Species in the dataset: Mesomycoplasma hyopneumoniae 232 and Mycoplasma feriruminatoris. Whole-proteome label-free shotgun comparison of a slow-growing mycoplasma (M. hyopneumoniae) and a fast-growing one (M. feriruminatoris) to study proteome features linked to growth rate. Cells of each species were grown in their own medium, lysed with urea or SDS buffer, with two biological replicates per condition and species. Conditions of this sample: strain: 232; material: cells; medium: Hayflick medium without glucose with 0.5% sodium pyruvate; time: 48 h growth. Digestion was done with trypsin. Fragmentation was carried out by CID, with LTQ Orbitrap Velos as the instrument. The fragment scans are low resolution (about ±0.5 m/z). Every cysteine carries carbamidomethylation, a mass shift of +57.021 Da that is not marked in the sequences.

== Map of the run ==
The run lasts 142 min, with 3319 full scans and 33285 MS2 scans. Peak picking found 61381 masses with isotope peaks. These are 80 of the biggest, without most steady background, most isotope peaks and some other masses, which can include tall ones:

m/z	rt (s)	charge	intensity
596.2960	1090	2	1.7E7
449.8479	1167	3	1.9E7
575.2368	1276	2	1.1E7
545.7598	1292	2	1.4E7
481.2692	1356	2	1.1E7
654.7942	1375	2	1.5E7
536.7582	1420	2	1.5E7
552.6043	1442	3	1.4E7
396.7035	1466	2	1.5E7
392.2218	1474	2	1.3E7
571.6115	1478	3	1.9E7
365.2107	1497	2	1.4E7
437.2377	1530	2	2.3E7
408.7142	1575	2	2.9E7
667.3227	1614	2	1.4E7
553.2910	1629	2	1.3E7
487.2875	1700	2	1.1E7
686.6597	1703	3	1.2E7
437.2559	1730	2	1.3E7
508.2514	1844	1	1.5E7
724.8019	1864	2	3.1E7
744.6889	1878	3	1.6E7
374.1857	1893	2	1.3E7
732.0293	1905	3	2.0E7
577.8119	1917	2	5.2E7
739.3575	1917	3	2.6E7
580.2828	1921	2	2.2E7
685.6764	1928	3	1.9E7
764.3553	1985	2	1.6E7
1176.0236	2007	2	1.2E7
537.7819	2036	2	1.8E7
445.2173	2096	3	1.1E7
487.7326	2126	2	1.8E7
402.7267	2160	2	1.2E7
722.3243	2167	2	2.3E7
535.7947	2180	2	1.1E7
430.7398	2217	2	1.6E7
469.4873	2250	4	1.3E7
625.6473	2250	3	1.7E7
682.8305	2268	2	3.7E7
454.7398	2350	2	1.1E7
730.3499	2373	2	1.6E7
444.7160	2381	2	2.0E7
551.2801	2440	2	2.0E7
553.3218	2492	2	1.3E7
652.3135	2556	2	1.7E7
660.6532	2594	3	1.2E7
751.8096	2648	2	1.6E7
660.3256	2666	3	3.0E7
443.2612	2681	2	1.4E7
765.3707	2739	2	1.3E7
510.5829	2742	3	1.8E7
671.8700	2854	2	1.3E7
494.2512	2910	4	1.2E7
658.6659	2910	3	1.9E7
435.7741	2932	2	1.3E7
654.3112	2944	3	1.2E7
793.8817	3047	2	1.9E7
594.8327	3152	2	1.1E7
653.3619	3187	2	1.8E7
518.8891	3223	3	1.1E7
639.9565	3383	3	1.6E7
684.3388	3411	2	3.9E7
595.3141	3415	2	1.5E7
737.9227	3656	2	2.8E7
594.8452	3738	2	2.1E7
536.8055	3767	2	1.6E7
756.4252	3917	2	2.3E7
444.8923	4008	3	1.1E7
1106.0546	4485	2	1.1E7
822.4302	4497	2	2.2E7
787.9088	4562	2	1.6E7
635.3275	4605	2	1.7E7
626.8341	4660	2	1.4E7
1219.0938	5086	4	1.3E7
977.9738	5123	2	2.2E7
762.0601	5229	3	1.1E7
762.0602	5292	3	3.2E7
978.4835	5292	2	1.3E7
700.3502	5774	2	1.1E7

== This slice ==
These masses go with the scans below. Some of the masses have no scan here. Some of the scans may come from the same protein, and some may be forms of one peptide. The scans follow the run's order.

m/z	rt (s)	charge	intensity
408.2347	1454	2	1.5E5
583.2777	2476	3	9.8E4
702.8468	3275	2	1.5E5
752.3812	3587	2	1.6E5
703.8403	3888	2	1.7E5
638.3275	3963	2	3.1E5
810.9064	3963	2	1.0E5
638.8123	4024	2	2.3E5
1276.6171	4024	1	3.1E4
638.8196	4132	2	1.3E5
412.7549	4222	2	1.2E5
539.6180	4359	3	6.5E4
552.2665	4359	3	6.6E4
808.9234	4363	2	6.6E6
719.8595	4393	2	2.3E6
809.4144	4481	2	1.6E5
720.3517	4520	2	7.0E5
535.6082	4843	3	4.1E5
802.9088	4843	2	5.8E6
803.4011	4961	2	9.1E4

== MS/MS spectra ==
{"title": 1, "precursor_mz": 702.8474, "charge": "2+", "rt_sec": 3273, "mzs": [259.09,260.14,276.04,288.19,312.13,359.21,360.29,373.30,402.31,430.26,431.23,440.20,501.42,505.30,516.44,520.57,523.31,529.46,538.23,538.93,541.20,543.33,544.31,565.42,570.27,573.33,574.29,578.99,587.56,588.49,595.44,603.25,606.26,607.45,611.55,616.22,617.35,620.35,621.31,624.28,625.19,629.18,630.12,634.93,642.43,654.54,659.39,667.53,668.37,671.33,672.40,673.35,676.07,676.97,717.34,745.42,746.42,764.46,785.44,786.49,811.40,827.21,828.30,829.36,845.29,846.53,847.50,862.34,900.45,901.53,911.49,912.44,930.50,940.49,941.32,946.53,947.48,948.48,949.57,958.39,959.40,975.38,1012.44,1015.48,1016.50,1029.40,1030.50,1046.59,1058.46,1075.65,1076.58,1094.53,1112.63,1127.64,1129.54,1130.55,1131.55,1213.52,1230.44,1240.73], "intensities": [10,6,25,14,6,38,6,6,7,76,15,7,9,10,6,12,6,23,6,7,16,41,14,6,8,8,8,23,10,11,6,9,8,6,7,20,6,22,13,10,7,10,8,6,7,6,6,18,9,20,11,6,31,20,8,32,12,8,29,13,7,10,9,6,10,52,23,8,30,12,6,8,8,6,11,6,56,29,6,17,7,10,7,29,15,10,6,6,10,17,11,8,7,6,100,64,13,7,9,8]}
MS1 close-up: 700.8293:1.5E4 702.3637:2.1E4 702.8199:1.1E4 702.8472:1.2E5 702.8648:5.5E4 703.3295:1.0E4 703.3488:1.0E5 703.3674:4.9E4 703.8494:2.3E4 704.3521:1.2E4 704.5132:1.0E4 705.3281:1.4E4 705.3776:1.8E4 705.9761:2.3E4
Top candidate: FQNDDNQIAALR (0.99)
From: Uncharacterized protein (mhp493, Q600G2, Mesomycoplasma hyopneumoniae)
What each peak is:
- y10, 1129.54
- y4, 430.26
- y10+i, 1130.55
- y5, 543.33
- y3, 359.21
- y8, 900.45
- y7, 785.44
- y9, 1015.48
- b2, 276.04
- b5 or y11-18^2, 620.35
- y6, 671.33
- b8-17, 958.39
- y4+i, 431.23
- y9+i, 1016.50
- y2, 288.19
- y5+i, 544.31
- y7+i, 786.49
- y8+i, 901.53
- y6+i, 672.40
- b9-17, 1029.40
- b7-17, 845.29
- b4, 505.30
- b8, 975.38
- b2-17, 259.09
- b5-17, 603.25
- b11, 1230.44
- b7, 862.34
- b11-17, 1213.52
- b8-17+i, 959.40
- y3+i, 360.29
- b9-17+i, 1030.50
- y10^2, 565.42

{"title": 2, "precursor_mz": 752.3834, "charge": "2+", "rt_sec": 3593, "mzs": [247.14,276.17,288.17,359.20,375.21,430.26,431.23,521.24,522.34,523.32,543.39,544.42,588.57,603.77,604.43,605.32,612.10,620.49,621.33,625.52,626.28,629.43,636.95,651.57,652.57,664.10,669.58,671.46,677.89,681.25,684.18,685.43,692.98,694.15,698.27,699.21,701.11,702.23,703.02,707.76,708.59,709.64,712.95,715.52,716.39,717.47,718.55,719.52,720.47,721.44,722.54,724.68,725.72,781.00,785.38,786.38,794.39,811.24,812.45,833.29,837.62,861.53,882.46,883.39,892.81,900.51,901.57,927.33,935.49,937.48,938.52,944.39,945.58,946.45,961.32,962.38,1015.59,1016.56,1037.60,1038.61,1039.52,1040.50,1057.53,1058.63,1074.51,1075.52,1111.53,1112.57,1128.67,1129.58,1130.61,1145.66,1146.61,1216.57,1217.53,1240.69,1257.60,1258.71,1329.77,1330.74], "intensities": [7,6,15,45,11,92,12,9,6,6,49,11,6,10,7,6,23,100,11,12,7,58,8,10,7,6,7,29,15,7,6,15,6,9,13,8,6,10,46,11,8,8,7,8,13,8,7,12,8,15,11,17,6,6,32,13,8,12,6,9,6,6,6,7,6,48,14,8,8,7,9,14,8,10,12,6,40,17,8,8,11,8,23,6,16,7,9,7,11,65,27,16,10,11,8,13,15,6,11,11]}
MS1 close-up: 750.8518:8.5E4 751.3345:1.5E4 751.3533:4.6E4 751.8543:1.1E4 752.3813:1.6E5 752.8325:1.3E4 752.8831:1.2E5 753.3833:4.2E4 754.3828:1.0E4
Against scan 1, this peptide measures about 99.07 Da heavier. The peaks in common include that scan's y3, y4, y5, y6, y7, y8, y9 and y10. Shifted by that mass: that scan's b2 to 375.21 (b3 here), b4 to 604.43 (b5 here), b7 to 961.32 (b8 here), b8 to 1074.51 (b9 here), b11 to 1329.77 (b12 here).
Top candidate: VFQNDDNQIAALR (0.99)
From: Uncharacterized protein (mhp493, Q600G2, Mesomycoplasma hyopneumoniae)
What each peak is:
- y11-18^2, 620.49
- y4, 430.26
- y10, 1129.58
- y11^2, 629.43
- y5, 543.39
- y8, 900.51
- y12^2, 703.02
- y3, 359.20
- y9, 1015.59
- y7, 785.38
- y6, 671.46
- y10+i, 1130.61
- b9-17, 1057.53
- y9+i, 1016.56
- b10, 1145.66
- b9, 1074.51
- y2, 288.17
- y11, 1257.60
- y8+i, 901.57
- b8-17, 944.39
- y7+i, 786.38
- y4+i, 431.23
- b8, 961.32
- y5+i, 544.42
- b11, 1216.57
- b3, 375.21
- b12, 1329.77
- b10+i, 1146.61
- b6-17, 702.23
- y10-18, 1111.53
- b7, 833.29
- b8-17+i, 945.58
- b11+i, 1217.53
- b9+i, 1075.52
- b5, 604.43
- y8-17, 883.39
- b2, 247.14
- b9-17+i, 1058.63
- b8+i, 962.38
- y8-18, 882.46
- y11+i, 1258.71

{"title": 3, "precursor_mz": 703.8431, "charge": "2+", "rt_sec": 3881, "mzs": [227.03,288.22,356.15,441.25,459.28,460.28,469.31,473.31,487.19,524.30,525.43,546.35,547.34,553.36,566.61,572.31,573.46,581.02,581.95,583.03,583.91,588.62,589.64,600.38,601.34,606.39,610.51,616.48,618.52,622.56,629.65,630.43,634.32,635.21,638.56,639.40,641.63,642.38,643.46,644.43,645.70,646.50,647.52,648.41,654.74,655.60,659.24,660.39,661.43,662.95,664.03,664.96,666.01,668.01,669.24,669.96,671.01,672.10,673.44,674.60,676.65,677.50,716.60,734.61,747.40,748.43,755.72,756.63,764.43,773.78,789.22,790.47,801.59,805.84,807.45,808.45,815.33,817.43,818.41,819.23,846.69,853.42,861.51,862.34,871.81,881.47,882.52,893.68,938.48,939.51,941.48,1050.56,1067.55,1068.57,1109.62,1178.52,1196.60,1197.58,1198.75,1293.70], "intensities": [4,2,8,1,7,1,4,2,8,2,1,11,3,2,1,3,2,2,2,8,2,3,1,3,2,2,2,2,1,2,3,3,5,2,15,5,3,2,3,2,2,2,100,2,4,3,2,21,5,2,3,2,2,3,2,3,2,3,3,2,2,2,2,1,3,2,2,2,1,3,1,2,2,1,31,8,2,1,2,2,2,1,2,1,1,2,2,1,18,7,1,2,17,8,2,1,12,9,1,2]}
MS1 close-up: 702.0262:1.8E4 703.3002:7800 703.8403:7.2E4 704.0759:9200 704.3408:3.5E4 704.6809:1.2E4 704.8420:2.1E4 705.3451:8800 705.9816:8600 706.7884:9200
Top candidate: IPEEMFNSGNIR (0.99)
From: Uncharacterized protein (mhp493, Q600G2, Mesomycoplasma hyopneumoniae)
What each peak is:
- y11^2, 647.52
- y7, 807.45
- y6, 660.39
- y8, 938.48
- y9, 1067.55
- y11-18^2, 638.56
- y10, 1196.60
- y5, 546.35
- y10+i, 1197.58
- y7+i, 808.45
- y9+i, 1068.57
- y4, 459.28
- y8+i, 939.51
- y6+i, 661.43
- b4, 469.31
- b5, 600.38
- y5+i, 547.34
- b6, 747.40
- a5, 572.31
- y11, 1293.70
- y7-17, 790.47
- b5+i, 601.34
- y4+i, 460.28

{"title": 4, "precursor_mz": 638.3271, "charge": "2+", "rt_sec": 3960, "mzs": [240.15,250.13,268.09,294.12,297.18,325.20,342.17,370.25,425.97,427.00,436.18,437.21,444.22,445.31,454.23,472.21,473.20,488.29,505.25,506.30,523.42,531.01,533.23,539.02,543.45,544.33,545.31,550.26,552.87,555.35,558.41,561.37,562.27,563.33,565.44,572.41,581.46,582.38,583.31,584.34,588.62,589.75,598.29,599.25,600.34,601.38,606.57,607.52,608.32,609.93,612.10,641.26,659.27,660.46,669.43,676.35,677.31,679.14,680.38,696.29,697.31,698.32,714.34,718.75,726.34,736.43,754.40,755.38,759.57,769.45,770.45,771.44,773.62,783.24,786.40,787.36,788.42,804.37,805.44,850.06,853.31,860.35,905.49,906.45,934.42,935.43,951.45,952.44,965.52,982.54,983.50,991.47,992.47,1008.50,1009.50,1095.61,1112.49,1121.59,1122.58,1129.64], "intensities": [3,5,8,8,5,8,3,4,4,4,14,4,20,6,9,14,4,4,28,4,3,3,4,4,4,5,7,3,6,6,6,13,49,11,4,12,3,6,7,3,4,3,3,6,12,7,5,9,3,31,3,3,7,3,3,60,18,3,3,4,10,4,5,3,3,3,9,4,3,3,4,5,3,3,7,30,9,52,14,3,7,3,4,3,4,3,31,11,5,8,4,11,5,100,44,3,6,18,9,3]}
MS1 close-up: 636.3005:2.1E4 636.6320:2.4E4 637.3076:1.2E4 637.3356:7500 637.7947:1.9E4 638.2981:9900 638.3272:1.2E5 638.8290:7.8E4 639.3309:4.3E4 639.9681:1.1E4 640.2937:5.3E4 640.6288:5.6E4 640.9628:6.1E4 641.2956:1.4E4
Top candidate: GPLGFQNGPNFK (0.99)
From: Uncharacterized protein (mhp493, Q600G2, Mesomycoplasma hyopneumoniae)
What each peak is:
- y9, 1008.50
- y6, 676.35
- y7, 804.37
- y5, 562.27
- y9+i, 1009.50
- y11^2, 609.93
- y8, 951.45
- y7-17, 787.36
- y4, 505.25
- a5, 444.22
- y6+i, 677.31
- y10, 1121.59
- y7+i, 805.44
- b5, 472.21
- y10^2, 561.37
- b6, 600.34
- y8+i, 952.44
- y5+i, 563.33
- y9-17, 991.47
- b7-17, 697.31
- y7-17+i, 788.42
- b5-18, 454.23
- y10+i, 1122.58
- b8-17, 754.40
- y2, 294.12
- b3, 268.09
- b4, 325.20
- b10, 982.54
- y6-17, 659.27
- b6-17, 583.31
- b6-18, 582.38
- b11-17, 1112.49
- b8, 771.44
- y9-17+i, 992.47
- b7, 714.34
- a4, 297.18
- b10-17, 965.52
- b3-18, 250.13
- y8-17, 934.42
- y4+i, 506.30
- b7-18, 696.29
- b8-17+i, 755.38
- b10+i, 983.50
- b5+i, 473.20
- b7-17+i, 698.32
- b11, 1129.64
- y8-17+i, 935.43
- a3, 240.15
- b6-17+i, 584.34
- y6-17+i, 660.46

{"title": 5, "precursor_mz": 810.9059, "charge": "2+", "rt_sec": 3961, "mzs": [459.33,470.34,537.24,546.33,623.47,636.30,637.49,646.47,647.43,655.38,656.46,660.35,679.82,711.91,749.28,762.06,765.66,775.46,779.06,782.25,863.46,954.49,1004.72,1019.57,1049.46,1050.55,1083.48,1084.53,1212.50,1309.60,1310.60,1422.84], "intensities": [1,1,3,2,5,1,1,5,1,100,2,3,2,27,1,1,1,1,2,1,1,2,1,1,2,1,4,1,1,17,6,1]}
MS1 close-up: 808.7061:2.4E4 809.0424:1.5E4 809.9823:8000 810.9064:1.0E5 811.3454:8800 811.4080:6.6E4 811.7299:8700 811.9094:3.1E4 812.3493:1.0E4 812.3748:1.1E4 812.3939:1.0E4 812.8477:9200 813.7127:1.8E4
Relative to scan 3, the neutral mass is about 214.13 Da heavier. Recurring here: scan 3's y4, y5 and y6.
Top candidate: VVIPEEM(ox)FNSGNIR (0.99)
From: Uncharacterized protein (mhp493, Q600G2, Mesomycoplasma hyopneumoniae)
What each peak is:
- y11^2, 655.38
- y12^2, 711.91
- y11, 1309.60
- y11+i, 1310.60
- y11-18^2, 646.47
- y9, 1083.48
- y6, 660.35
- y8, 954.49
- y5, 546.33
- y4, 459.33
- y9+i, 1084.53

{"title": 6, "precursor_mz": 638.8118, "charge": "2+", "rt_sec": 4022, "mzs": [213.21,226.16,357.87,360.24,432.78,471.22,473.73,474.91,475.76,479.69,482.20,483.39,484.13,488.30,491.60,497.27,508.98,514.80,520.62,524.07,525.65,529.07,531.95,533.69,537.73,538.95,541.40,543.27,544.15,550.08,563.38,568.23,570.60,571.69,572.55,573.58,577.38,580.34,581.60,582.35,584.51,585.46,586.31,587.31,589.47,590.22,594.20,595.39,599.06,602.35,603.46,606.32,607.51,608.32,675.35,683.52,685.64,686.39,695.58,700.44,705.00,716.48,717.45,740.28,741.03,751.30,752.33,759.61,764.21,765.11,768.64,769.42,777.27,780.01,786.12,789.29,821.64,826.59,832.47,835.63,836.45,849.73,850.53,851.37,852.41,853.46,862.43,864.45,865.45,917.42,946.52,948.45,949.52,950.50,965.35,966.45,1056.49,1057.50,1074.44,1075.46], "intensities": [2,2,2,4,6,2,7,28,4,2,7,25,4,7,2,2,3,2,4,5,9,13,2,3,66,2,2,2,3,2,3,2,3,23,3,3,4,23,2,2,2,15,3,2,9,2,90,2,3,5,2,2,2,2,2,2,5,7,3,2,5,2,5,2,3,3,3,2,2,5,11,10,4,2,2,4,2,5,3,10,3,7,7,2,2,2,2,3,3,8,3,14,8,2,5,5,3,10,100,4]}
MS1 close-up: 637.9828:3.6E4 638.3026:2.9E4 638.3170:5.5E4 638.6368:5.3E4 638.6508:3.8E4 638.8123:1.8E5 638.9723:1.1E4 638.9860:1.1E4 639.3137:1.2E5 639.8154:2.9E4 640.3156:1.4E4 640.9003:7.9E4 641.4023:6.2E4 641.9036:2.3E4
Top candidate: LVFQNDDNQIA (0.99)
From: Uncharacterized protein (mhp493, Q600G2, Mesomycoplasma hyopneumoniae)
What each peak is:
- b9, 1074.44
- b5-17, 585.46
- b9-17, 1057.50
- y8, 917.42
- b4, 488.30
- b6, 717.45
- b5, 602.35
- y7, 789.29
- b3, 360.24
- b9+i, 1075.46
- b7, 832.47
- b5-17+i, 586.31
- b9-18, 1056.49
- b8, 946.52
- y6, 675.35
- y5-17, 543.27
- b5+i, 603.46
- b4-17, 471.22
- b2, 213.21

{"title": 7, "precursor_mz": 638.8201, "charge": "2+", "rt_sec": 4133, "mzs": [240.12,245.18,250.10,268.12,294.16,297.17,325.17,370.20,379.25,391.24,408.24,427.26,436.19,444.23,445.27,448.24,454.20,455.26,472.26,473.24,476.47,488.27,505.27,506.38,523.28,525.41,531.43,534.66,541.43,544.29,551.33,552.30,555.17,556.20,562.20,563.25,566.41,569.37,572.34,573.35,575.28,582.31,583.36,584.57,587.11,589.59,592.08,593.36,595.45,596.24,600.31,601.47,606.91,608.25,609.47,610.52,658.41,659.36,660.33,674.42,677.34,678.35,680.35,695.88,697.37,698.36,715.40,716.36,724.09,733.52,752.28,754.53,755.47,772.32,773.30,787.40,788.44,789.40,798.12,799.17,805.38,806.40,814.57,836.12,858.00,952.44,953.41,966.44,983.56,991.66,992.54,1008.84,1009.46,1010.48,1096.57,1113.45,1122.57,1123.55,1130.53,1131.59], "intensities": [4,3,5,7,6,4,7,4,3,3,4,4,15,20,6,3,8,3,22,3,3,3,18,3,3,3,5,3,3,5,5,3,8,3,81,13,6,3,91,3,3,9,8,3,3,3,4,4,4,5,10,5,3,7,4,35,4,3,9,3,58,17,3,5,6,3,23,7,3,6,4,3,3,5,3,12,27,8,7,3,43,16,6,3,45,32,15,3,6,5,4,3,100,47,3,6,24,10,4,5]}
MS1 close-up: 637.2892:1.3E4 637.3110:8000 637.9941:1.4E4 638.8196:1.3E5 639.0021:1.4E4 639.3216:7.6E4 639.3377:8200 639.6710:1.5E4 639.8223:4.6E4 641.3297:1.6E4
Top candidate: GPIGFQNGPDFK (0.99)
From: Uncharacterized protein (mhp493, Q600G2, Mesomycoplasma hyopneumoniae) (or a close relative)
What each peak is:
- y9, 1009.46
- y10^2, 562.20
- y6, 677.34
- y9+i, 1010.48
- y7, 805.38
- y11^2, 610.52
- y8, 952.44
- y7-17, 788.44
- y10, 1122.57
- b5, 472.26
- a5, 444.23
- y9^2, 505.27
- y6+i, 678.35
- y7+i, 806.40
- y8+i, 953.41
- y5, 563.25
- y7-18, 787.40
- b6, 600.31
- y10+i, 1123.55
- y6-17, 660.33
- b6-18, 582.31
- y7-17+i, 789.40
- b5-18, 454.20
- b4, 325.17
- b3, 268.12
- b7-17, 697.37
- b11-17, 1113.45
- y2, 294.16
- b6+i, 601.47
- b3-18, 250.10
- b11, 1130.53
- a3, 240.12
- a4, 297.17
- y4-18, 488.27
- b5+i, 473.24
- b7-17+i, 698.36
- b10-17, 966.44
- y3-18, 391.24
- b5-18+i, 455.26

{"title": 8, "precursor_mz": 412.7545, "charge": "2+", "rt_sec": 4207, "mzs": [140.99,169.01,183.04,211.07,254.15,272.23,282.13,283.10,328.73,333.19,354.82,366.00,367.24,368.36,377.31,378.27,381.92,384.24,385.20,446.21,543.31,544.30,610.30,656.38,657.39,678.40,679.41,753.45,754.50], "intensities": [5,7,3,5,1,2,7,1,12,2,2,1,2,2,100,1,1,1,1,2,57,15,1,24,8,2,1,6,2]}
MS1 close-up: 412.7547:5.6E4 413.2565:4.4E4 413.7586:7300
Top candidate: APLPLWK (0.99)
From: Uncharacterized protein (mhp493, Q600G2, Mesomycoplasma hyopneumoniae)
What each peak is:
- y6^2, 377.31
- y4, 543.31
- y5, 656.38
- y4+i, 544.30
- y5^2, 328.73
- y5+i, 657.39
- b2, 169.01
- b3, 282.13
- y6, 753.45
- a2, 140.99
- y6+i, 754.50
- b6, 678.40
- y2, 333.19
- y3, 446.21
- b6+i, 679.41
- a3, 254.15

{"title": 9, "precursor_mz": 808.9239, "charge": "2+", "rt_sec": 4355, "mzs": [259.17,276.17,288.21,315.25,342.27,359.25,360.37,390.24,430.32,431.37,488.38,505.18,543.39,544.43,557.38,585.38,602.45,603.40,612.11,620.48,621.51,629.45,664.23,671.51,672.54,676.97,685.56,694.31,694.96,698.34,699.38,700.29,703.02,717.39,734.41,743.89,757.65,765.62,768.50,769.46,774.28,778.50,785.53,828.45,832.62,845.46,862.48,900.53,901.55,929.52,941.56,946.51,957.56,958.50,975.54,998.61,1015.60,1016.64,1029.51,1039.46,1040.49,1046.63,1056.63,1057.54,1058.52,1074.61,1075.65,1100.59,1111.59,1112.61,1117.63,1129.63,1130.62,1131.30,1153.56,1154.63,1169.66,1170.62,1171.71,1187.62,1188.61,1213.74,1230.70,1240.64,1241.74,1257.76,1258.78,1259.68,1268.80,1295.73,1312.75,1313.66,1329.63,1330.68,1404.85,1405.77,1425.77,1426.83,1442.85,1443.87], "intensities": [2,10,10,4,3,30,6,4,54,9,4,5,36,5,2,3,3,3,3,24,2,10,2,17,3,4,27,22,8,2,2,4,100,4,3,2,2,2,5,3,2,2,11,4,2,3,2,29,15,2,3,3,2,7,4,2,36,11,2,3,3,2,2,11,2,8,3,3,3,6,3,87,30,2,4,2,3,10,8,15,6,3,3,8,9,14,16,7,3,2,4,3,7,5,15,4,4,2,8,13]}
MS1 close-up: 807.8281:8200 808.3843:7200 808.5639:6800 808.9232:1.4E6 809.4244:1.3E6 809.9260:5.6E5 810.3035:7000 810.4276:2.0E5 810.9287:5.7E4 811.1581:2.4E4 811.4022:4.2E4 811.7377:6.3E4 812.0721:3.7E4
Relative to scan 2, this peptide measures about 113.08 Da heavier. The peaks in common include that scan's y6, y7, y8, y9, y10, y11, y11^2 and y12^2. Shifted by that mass: scan 2's b3 to 488.38 (b4 here), b5 to 717.39 (b6 here), b7 to 946.51 (b8 here), b8 to 1074.61 (b9 here), b9 to 1187.62 (b10 here).
Top candidate: LVFQNDDNQIAALR (0.99)
From: Uncharacterized protein (mhp493, Q600G2, Mesomycoplasma hyopneumoniae)
What each peak is:
- y12^2, 703.02
- y10, 1129.63
- y4, 430.32
- y5, 543.39
- y9, 1015.60
- y3, 359.25
- y10+i, 1130.62
- y8, 900.53
- y11-18^2, 620.48
- y6, 671.51
- b11, 1258.78
- y12, 1404.85
- b10, 1187.62
- y8+i, 901.55
- y11, 1257.76
- y9+i, 1016.64
- b9-17, 1057.54
- y7, 785.53
- y2, 288.21
- y11^2, 629.45
- b10-17, 1170.62
- y4+i, 431.37
- b9, 1074.61
- b13, 1442.85
- b10-17+i, 1171.71
- b11+i, 1259.68
- b12, 1329.63
- b10+i, 1188.61
- y10-17, 1112.61
- y7-17, 768.50
- b12+i, 1330.68
- y5+i, 544.43
- b12-17, 1312.75
- b6, 717.39
- y12+i, 1405.77
- b13-17, 1425.77
- b4, 488.38
- b10-18, 1169.66
- b8, 946.51
- b5, 602.45
- y6+i, 672.54
- b12-17+i, 1313.66
- y10-18, 1111.59
- b5-17, 585.38
- b9+i, 1075.65
- a11, 1230.70
- y7-17+i, 769.46
- b13-17+i, 1426.83
- b9-18, 1056.63
- y9-17, 998.61
- b9-17+i, 1058.52
- b8-17, 929.52

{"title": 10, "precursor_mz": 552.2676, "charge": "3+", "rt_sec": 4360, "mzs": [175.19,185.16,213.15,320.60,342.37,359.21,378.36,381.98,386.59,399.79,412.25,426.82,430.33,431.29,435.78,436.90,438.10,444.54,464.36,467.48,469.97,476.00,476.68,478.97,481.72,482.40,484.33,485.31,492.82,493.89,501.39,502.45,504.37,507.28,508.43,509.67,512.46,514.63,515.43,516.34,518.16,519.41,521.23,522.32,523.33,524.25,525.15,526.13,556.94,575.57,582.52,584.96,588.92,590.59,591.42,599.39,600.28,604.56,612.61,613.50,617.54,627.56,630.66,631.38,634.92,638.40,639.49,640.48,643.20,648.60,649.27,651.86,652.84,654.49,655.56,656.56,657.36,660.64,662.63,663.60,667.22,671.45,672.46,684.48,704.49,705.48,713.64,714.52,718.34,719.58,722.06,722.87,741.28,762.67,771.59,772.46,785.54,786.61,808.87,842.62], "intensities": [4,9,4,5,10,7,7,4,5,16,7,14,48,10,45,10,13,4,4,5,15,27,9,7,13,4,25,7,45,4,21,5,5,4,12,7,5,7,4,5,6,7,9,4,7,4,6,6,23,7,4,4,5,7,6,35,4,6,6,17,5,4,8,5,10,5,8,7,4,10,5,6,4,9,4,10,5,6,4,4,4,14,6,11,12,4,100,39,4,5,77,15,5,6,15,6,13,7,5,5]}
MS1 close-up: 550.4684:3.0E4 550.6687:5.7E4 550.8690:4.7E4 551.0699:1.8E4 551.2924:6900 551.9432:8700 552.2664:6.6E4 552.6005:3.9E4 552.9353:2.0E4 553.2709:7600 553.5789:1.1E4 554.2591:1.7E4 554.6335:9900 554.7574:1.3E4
Top candidate: unidentified

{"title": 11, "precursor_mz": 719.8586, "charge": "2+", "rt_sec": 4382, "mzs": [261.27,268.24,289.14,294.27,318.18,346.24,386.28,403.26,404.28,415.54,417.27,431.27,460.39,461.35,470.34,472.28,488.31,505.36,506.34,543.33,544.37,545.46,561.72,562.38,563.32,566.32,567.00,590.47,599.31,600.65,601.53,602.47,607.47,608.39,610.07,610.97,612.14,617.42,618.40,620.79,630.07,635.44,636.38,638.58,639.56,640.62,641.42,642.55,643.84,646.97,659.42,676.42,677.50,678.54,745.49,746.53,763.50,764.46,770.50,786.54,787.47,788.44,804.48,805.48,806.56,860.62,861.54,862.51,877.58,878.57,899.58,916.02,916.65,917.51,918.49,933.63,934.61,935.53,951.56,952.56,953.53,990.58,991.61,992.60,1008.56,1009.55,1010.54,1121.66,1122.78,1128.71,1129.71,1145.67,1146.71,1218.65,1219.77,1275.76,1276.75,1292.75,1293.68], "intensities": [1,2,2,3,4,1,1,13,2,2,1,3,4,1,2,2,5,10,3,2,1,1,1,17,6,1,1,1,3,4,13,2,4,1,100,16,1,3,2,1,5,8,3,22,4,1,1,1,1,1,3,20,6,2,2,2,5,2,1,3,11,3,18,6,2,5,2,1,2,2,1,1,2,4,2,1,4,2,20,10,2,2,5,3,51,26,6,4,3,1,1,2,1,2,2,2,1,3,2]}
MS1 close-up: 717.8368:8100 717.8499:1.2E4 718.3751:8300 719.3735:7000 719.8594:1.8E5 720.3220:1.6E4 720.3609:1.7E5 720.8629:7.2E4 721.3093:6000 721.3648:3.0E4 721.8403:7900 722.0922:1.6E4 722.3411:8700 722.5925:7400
Relative to scan 4, the neutral mass is about 163.06 Da heavier. Shared peaks include scan 4's y4, y5, y6, y7, y8, y9, y10 and y11^2. Moved by the same mass: scan 4's b3 to 431.27 (b4 here), b5 to 635.44 (b6 here), b6 to 763.50 (b7 here), b7 to 877.58 (b8 here), b11 to 1292.75 (b12 here).
Top candidate: YGPLGFQNGPNFK (0.99)
From: Uncharacterized protein (mhp493, Q600G2, Mesomycoplasma hyopneumoniae)
What each peak is:
- y11^2, 610.07
- y9, 1008.56
- y9+i, 1009.55
- y12^2, 638.58
- y6, 676.42
- y8, 951.56
- y7, 804.48
- y5, 562.38
- y7-17, 787.47
- y4, 505.36
- y8+i, 952.56
- b6, 635.44
- y5+i, 563.32
- y6+i, 677.50
- y7+i, 805.48
- b7, 763.50
- b8-17, 860.62
- y9-17, 991.61
- a6, 607.47
- b9-17, 917.51
- a5, 460.39
- y10, 1121.66
- b3, 318.18
- y7-17+i, 788.44
- b6-18, 617.42
- b6+i, 636.38
- y2, 294.27
- y10+i, 1122.78
- y6-17, 659.42
- b4, 431.27
- b12, 1292.75
- y9-17+i, 992.60
- y4+i, 506.34
- y7-18, 786.54
- b8-17+i, 861.54
- b8, 877.58
- b9-18, 916.65
- b7-17, 746.53
- b7-18, 745.49
- b7+i, 764.46
- b12+i, 1293.68
- b6-18+i, 618.40
- b9-17+i, 918.49

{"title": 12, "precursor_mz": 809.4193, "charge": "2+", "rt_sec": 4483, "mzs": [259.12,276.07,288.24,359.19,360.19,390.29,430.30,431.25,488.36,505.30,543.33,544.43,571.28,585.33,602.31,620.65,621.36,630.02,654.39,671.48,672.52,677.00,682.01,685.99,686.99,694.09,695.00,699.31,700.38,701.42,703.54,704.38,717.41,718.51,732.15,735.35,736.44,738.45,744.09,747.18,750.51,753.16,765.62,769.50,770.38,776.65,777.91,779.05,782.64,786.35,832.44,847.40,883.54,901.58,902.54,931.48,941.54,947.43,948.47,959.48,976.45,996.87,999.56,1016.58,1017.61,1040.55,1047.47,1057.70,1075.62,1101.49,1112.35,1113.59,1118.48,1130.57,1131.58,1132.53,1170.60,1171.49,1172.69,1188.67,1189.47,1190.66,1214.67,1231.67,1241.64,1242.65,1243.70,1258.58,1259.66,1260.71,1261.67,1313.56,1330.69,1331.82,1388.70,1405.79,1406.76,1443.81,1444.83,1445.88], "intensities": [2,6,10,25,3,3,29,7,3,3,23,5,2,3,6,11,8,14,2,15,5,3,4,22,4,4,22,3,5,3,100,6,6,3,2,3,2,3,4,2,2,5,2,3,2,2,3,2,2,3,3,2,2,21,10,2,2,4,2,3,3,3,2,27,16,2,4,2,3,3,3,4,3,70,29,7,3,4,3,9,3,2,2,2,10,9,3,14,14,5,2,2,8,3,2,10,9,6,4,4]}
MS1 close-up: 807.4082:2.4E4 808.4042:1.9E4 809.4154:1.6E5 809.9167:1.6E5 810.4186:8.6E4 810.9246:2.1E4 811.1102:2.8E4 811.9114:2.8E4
Relative to scan 9, this peptide measures about 0.99 Da heavier. Recurring here: that scan's b4, b5, b6, y2, y3, y4, y5 and y6.
Top candidate: LVFQNDDN(deam)QIAALR (0.95)
From: Uncharacterized protein (mhp493, Q600G2, Mesomycoplasma hyopneumoniae)
What each peak is:
- y12^2, 703.54
- y10, 1130.57
- y4, 430.30
- y10+i, 1131.58
- y9, 1016.58
- y3, 359.19
- y5, 543.33
- y8, 901.58
- y9+i, 1017.61
- y6, 671.48
- b11, 1259.66
- y11^2, 630.02
- y11, 1258.58
- y12, 1405.79
- y8+i, 902.54
- b11-18 or y11-17, 1241.64
- y2, 288.24
- y12+i, 1406.76
- b10, 1188.67
- b12, 1330.69
- y4+i, 431.25
- b5, 602.31
- b13, 1443.81
- b6, 717.41
- b6-17, 700.38
- b11+i, 1260.71
- y5+i, 544.43
- y6+i, 672.52
- b13+i, 1444.83
- b10-17, 1171.49
- b8, 947.43
- y10-17, 1113.59
- b12+i, 1331.82
- b10-17+i, 1172.69
- y7-17, 769.50
- b6-17+i, 701.42
- b10-18, 1170.60
- b4, 488.36
- b6+i, 718.51
- b6-18, 699.31
- b9, 1075.62
- b7, 832.44
- b5-17, 585.33
- y8-18, 883.54
- b8+i, 948.47
- y9-17, 999.56
- a11, 1231.67
- y12-17, 1388.70

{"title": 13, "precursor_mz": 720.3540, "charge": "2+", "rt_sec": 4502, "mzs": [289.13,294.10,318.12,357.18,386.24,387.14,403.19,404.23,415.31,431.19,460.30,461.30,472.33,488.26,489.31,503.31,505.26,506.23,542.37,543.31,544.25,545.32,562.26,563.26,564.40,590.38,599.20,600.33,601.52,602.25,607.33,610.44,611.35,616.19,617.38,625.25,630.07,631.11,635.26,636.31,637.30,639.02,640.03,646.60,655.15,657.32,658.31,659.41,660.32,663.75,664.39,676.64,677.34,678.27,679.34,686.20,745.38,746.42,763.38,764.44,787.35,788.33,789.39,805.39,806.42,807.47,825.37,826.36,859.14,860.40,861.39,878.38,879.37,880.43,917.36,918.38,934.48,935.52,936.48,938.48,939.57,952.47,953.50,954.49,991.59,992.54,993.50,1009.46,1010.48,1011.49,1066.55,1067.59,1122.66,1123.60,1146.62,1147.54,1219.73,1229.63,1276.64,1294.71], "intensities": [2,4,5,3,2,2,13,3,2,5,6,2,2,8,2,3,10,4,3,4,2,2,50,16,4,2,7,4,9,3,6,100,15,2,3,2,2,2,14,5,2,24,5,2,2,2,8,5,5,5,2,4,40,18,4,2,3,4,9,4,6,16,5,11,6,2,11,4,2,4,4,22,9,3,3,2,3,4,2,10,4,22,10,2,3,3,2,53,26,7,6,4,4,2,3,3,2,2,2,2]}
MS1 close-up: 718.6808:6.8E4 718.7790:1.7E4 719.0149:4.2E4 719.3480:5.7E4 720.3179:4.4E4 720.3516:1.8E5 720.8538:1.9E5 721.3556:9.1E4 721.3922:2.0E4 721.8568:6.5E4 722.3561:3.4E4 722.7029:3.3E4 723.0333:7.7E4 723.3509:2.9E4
Relative to scan 7, this peptide measures about 163.07 Da heavier. Shared peaks include scan 7's y5, y6, y7, y8, y9, y9^2, y10^2 and y11^2. Shifted by that mass: that scan's b3 to 431.19 (b4 here), b5 to 635.26 (b6 here), b6 to 763.38 (b7 here).
Top candidate: YGPIGFQNGPDFK (0.99)
From: Uncharacterized protein (mhp493, Q600G2, Mesomycoplasma hyopneumoniae) (or a close relative)
What each peak is:
- y11^2, 610.44
- y9, 1009.46
- y10^2, 562.26
- y6, 677.34
- y9+i, 1010.48
- y12^2, 639.02
- y8, 952.47
- y6+i, 678.27
- y5, 563.26
- y7-17, 788.33
- b6, 635.26
- a4 or y7^2, 403.19
- y7, 805.39
- y9^2, 505.26
- y8+i, 953.50
- b7, 763.38
- y11-18^2, 601.52
- a5, 460.30
- y7-18, 787.35
- y7+i, 806.42
- a6, 607.33
- y7-17+i, 789.39
- b3, 318.12
- b4, 431.19
- b6+i, 636.31
- b8-17, 860.40
- b7+i, 764.44
- y4, 506.23
- y8-17, 935.52
- y2, 294.10
- y5+i, 564.40
- b7-17, 746.42
- b11, 1146.62
- b7-18, 745.38
- b9-17, 917.36
- b6-18, 617.38
- b11+i, 1147.54
- y9-17, 992.54
- b9-17+i, 918.38
- y9-17+i, 993.50
- y5-18, 545.32
- y8-17+i, 936.48

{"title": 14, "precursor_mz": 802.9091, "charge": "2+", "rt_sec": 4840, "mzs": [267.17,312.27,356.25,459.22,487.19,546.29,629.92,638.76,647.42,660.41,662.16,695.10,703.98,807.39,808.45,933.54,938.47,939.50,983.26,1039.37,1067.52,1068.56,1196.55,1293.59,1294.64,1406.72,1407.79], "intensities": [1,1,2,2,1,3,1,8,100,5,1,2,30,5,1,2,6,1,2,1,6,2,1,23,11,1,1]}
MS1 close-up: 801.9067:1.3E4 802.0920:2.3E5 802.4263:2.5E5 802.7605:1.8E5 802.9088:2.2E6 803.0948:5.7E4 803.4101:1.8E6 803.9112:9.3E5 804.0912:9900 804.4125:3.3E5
Against scan 5, the neutral mass is about 15.99 Da lighter. Shared peaks include that scan's y5 and y6. Shifted by that mass, divided by the ion's charge: that scan's y8 to 938.47, y9 to 1067.52, y11 to 1293.59, y11^2 to 647.42, y12^2 to 703.98.
Top candidate: VVIPEEMFNSGNIR (0.99)
From: Uncharacterized protein (mhp493, Q600G2, Mesomycoplasma hyopneumoniae)
What each peak is:
- y11^2, 647.42
- y12^2, 703.98
- y11, 1293.59
- y11+i, 1294.64
- y9, 1067.52
- y8, 938.47
- y7, 807.39
- y6, 660.41
- y5, 546.29
- y9+i, 1068.56
- b3, 312.27
- y8+i, 939.50
- y7+i, 808.45

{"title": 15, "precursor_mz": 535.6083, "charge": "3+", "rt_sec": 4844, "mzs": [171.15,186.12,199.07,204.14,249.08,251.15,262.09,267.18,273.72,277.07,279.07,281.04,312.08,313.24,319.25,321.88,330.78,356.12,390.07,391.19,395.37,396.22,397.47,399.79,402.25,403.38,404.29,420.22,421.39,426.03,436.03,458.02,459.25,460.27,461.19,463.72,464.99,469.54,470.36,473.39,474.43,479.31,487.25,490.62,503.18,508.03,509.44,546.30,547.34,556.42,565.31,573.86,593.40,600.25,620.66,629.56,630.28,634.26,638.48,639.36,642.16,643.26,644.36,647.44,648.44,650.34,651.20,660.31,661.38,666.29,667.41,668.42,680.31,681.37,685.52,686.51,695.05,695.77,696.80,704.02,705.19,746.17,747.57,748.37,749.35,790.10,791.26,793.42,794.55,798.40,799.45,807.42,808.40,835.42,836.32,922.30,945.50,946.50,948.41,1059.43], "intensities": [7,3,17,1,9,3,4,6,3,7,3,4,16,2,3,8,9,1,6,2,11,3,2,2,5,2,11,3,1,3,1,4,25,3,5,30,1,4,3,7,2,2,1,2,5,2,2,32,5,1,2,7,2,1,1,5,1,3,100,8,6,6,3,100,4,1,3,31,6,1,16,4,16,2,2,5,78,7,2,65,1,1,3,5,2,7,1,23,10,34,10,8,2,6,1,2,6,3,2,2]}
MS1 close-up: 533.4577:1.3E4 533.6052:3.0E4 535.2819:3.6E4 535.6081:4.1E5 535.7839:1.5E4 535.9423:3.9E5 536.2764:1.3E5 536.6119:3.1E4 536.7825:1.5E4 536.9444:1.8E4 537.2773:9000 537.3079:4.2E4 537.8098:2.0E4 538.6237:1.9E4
The same neutral mass as scan 14, at another charge and at about the same time. Recurring here: that scan's b3, y5, y6, y7, y11^2 and y12^2.
Top candidate: VVIPEEMFNSGNIR (0.99)
From: Uncharacterized protein (mhp493, Q600G2, Mesomycoplasma hyopneumoniae)
What each peak is:
- y11-18^2, 638.48
- y11^2, 647.44
- y12-18^2, 695.05
- y12^2, 704.02
- b7, 798.40
- y5, 546.30
- y6, 660.31
- y4, 459.25
- b2, 199.07
- b3, 312.08
- b6, 667.41
- y7^2, 404.29
- y7-18^2, 395.37
- b7+i, 799.45
- y6^2, 330.78
- y7, 807.42
- a2, 171.15
- b10^2, 573.86
- y6-17, 643.26
- b8, 945.50
- y6+i, 661.38
- y3, 402.25
- y5+i, 547.34
- b6+i, 668.42
- b8+i, 946.50
- y4+i, 460.27
- y6-17+i, 644.36
- b7^2, 399.79
- y7+i, 808.40

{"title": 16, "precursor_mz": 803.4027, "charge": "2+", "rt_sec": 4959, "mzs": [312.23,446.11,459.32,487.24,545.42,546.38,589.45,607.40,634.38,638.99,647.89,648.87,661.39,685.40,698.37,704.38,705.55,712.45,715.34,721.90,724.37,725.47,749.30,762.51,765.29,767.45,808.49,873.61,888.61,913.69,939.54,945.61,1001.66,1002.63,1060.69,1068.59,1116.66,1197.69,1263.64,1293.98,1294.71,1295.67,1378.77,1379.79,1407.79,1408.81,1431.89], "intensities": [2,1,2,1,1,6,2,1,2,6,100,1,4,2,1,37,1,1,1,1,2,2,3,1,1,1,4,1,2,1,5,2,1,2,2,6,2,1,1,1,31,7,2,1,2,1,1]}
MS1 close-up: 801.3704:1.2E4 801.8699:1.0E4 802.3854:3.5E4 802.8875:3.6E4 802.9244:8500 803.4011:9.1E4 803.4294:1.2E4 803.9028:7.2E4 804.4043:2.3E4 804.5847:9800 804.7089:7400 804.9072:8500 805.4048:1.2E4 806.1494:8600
Compared with scan 14, the neutral mass is about 0.99 Da heavier. Recurring here: that scan's y5, y11^2 and y12^2.
Top candidate: VVIPEEMFN(deam)SGNIR (0.99)
From: Uncharacterized protein (mhp493, Q600G2, Mesomycoplasma hyopneumoniae)
What each peak is:
- y11^2, 647.89
- y12^2, 704.38
- y11, 1294.71
- y11+i, 1295.67
- y9, 1068.59
- y5, 546.38
- y11-18^2, 638.99
- y8, 939.54
- y6, 661.39
- y7, 808.49
- y4, 459.32
- b8, 945.61

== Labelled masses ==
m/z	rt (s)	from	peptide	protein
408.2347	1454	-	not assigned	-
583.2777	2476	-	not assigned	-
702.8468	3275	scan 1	FQNDDNQIAALR	mhp493
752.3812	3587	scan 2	VFQNDDNQIAALR	mhp493
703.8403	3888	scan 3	IPEEMFNSGNIR	mhp493
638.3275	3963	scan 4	GPLGFQNGPNFK	mhp493
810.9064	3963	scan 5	VVIPEEM(ox)FNSGNIR	mhp493
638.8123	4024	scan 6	LVFQNDDNQIA	mhp493
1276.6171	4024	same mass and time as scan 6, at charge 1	LVFQNDDNQIA	mhp493
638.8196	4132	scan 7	GPIGFQNGPDFK	mhp493 (or a close relative)
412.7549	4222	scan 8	APLPLWK	mhp493
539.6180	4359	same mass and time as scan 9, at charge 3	LVFQNDDNQIAALR	mhp493
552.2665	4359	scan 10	not assigned	-
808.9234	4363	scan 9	LVFQNDDNQIAALR	mhp493
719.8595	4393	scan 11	YGPLGFQNGPNFK	mhp493
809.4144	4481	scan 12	LVFQNDDN(deam)QIAALR	mhp493
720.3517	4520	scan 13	YGPIGFQNGPDFK	mhp493 (or a close relative)
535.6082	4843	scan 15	VVIPEEMFNSGNIR	mhp493
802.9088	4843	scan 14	VVIPEEMFNSGNIR	mhp493
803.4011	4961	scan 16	VVIPEEMFN(deam)SGNIR	mhp493

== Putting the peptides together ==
- Scans 1, 2, 3, 4, 5, 6, 7, 8, 9, 11, 12, 13, 14, 15 and 16: 11 peptides of Uncharacterized protein (mhp493, Q600G2, Mesomycoplasma hyopneumoniae). These scans cover residues 1733-1752, 1758-1771 and 1795-1808 of its 1879 residues. 2 of the peptides could also come from a close relative.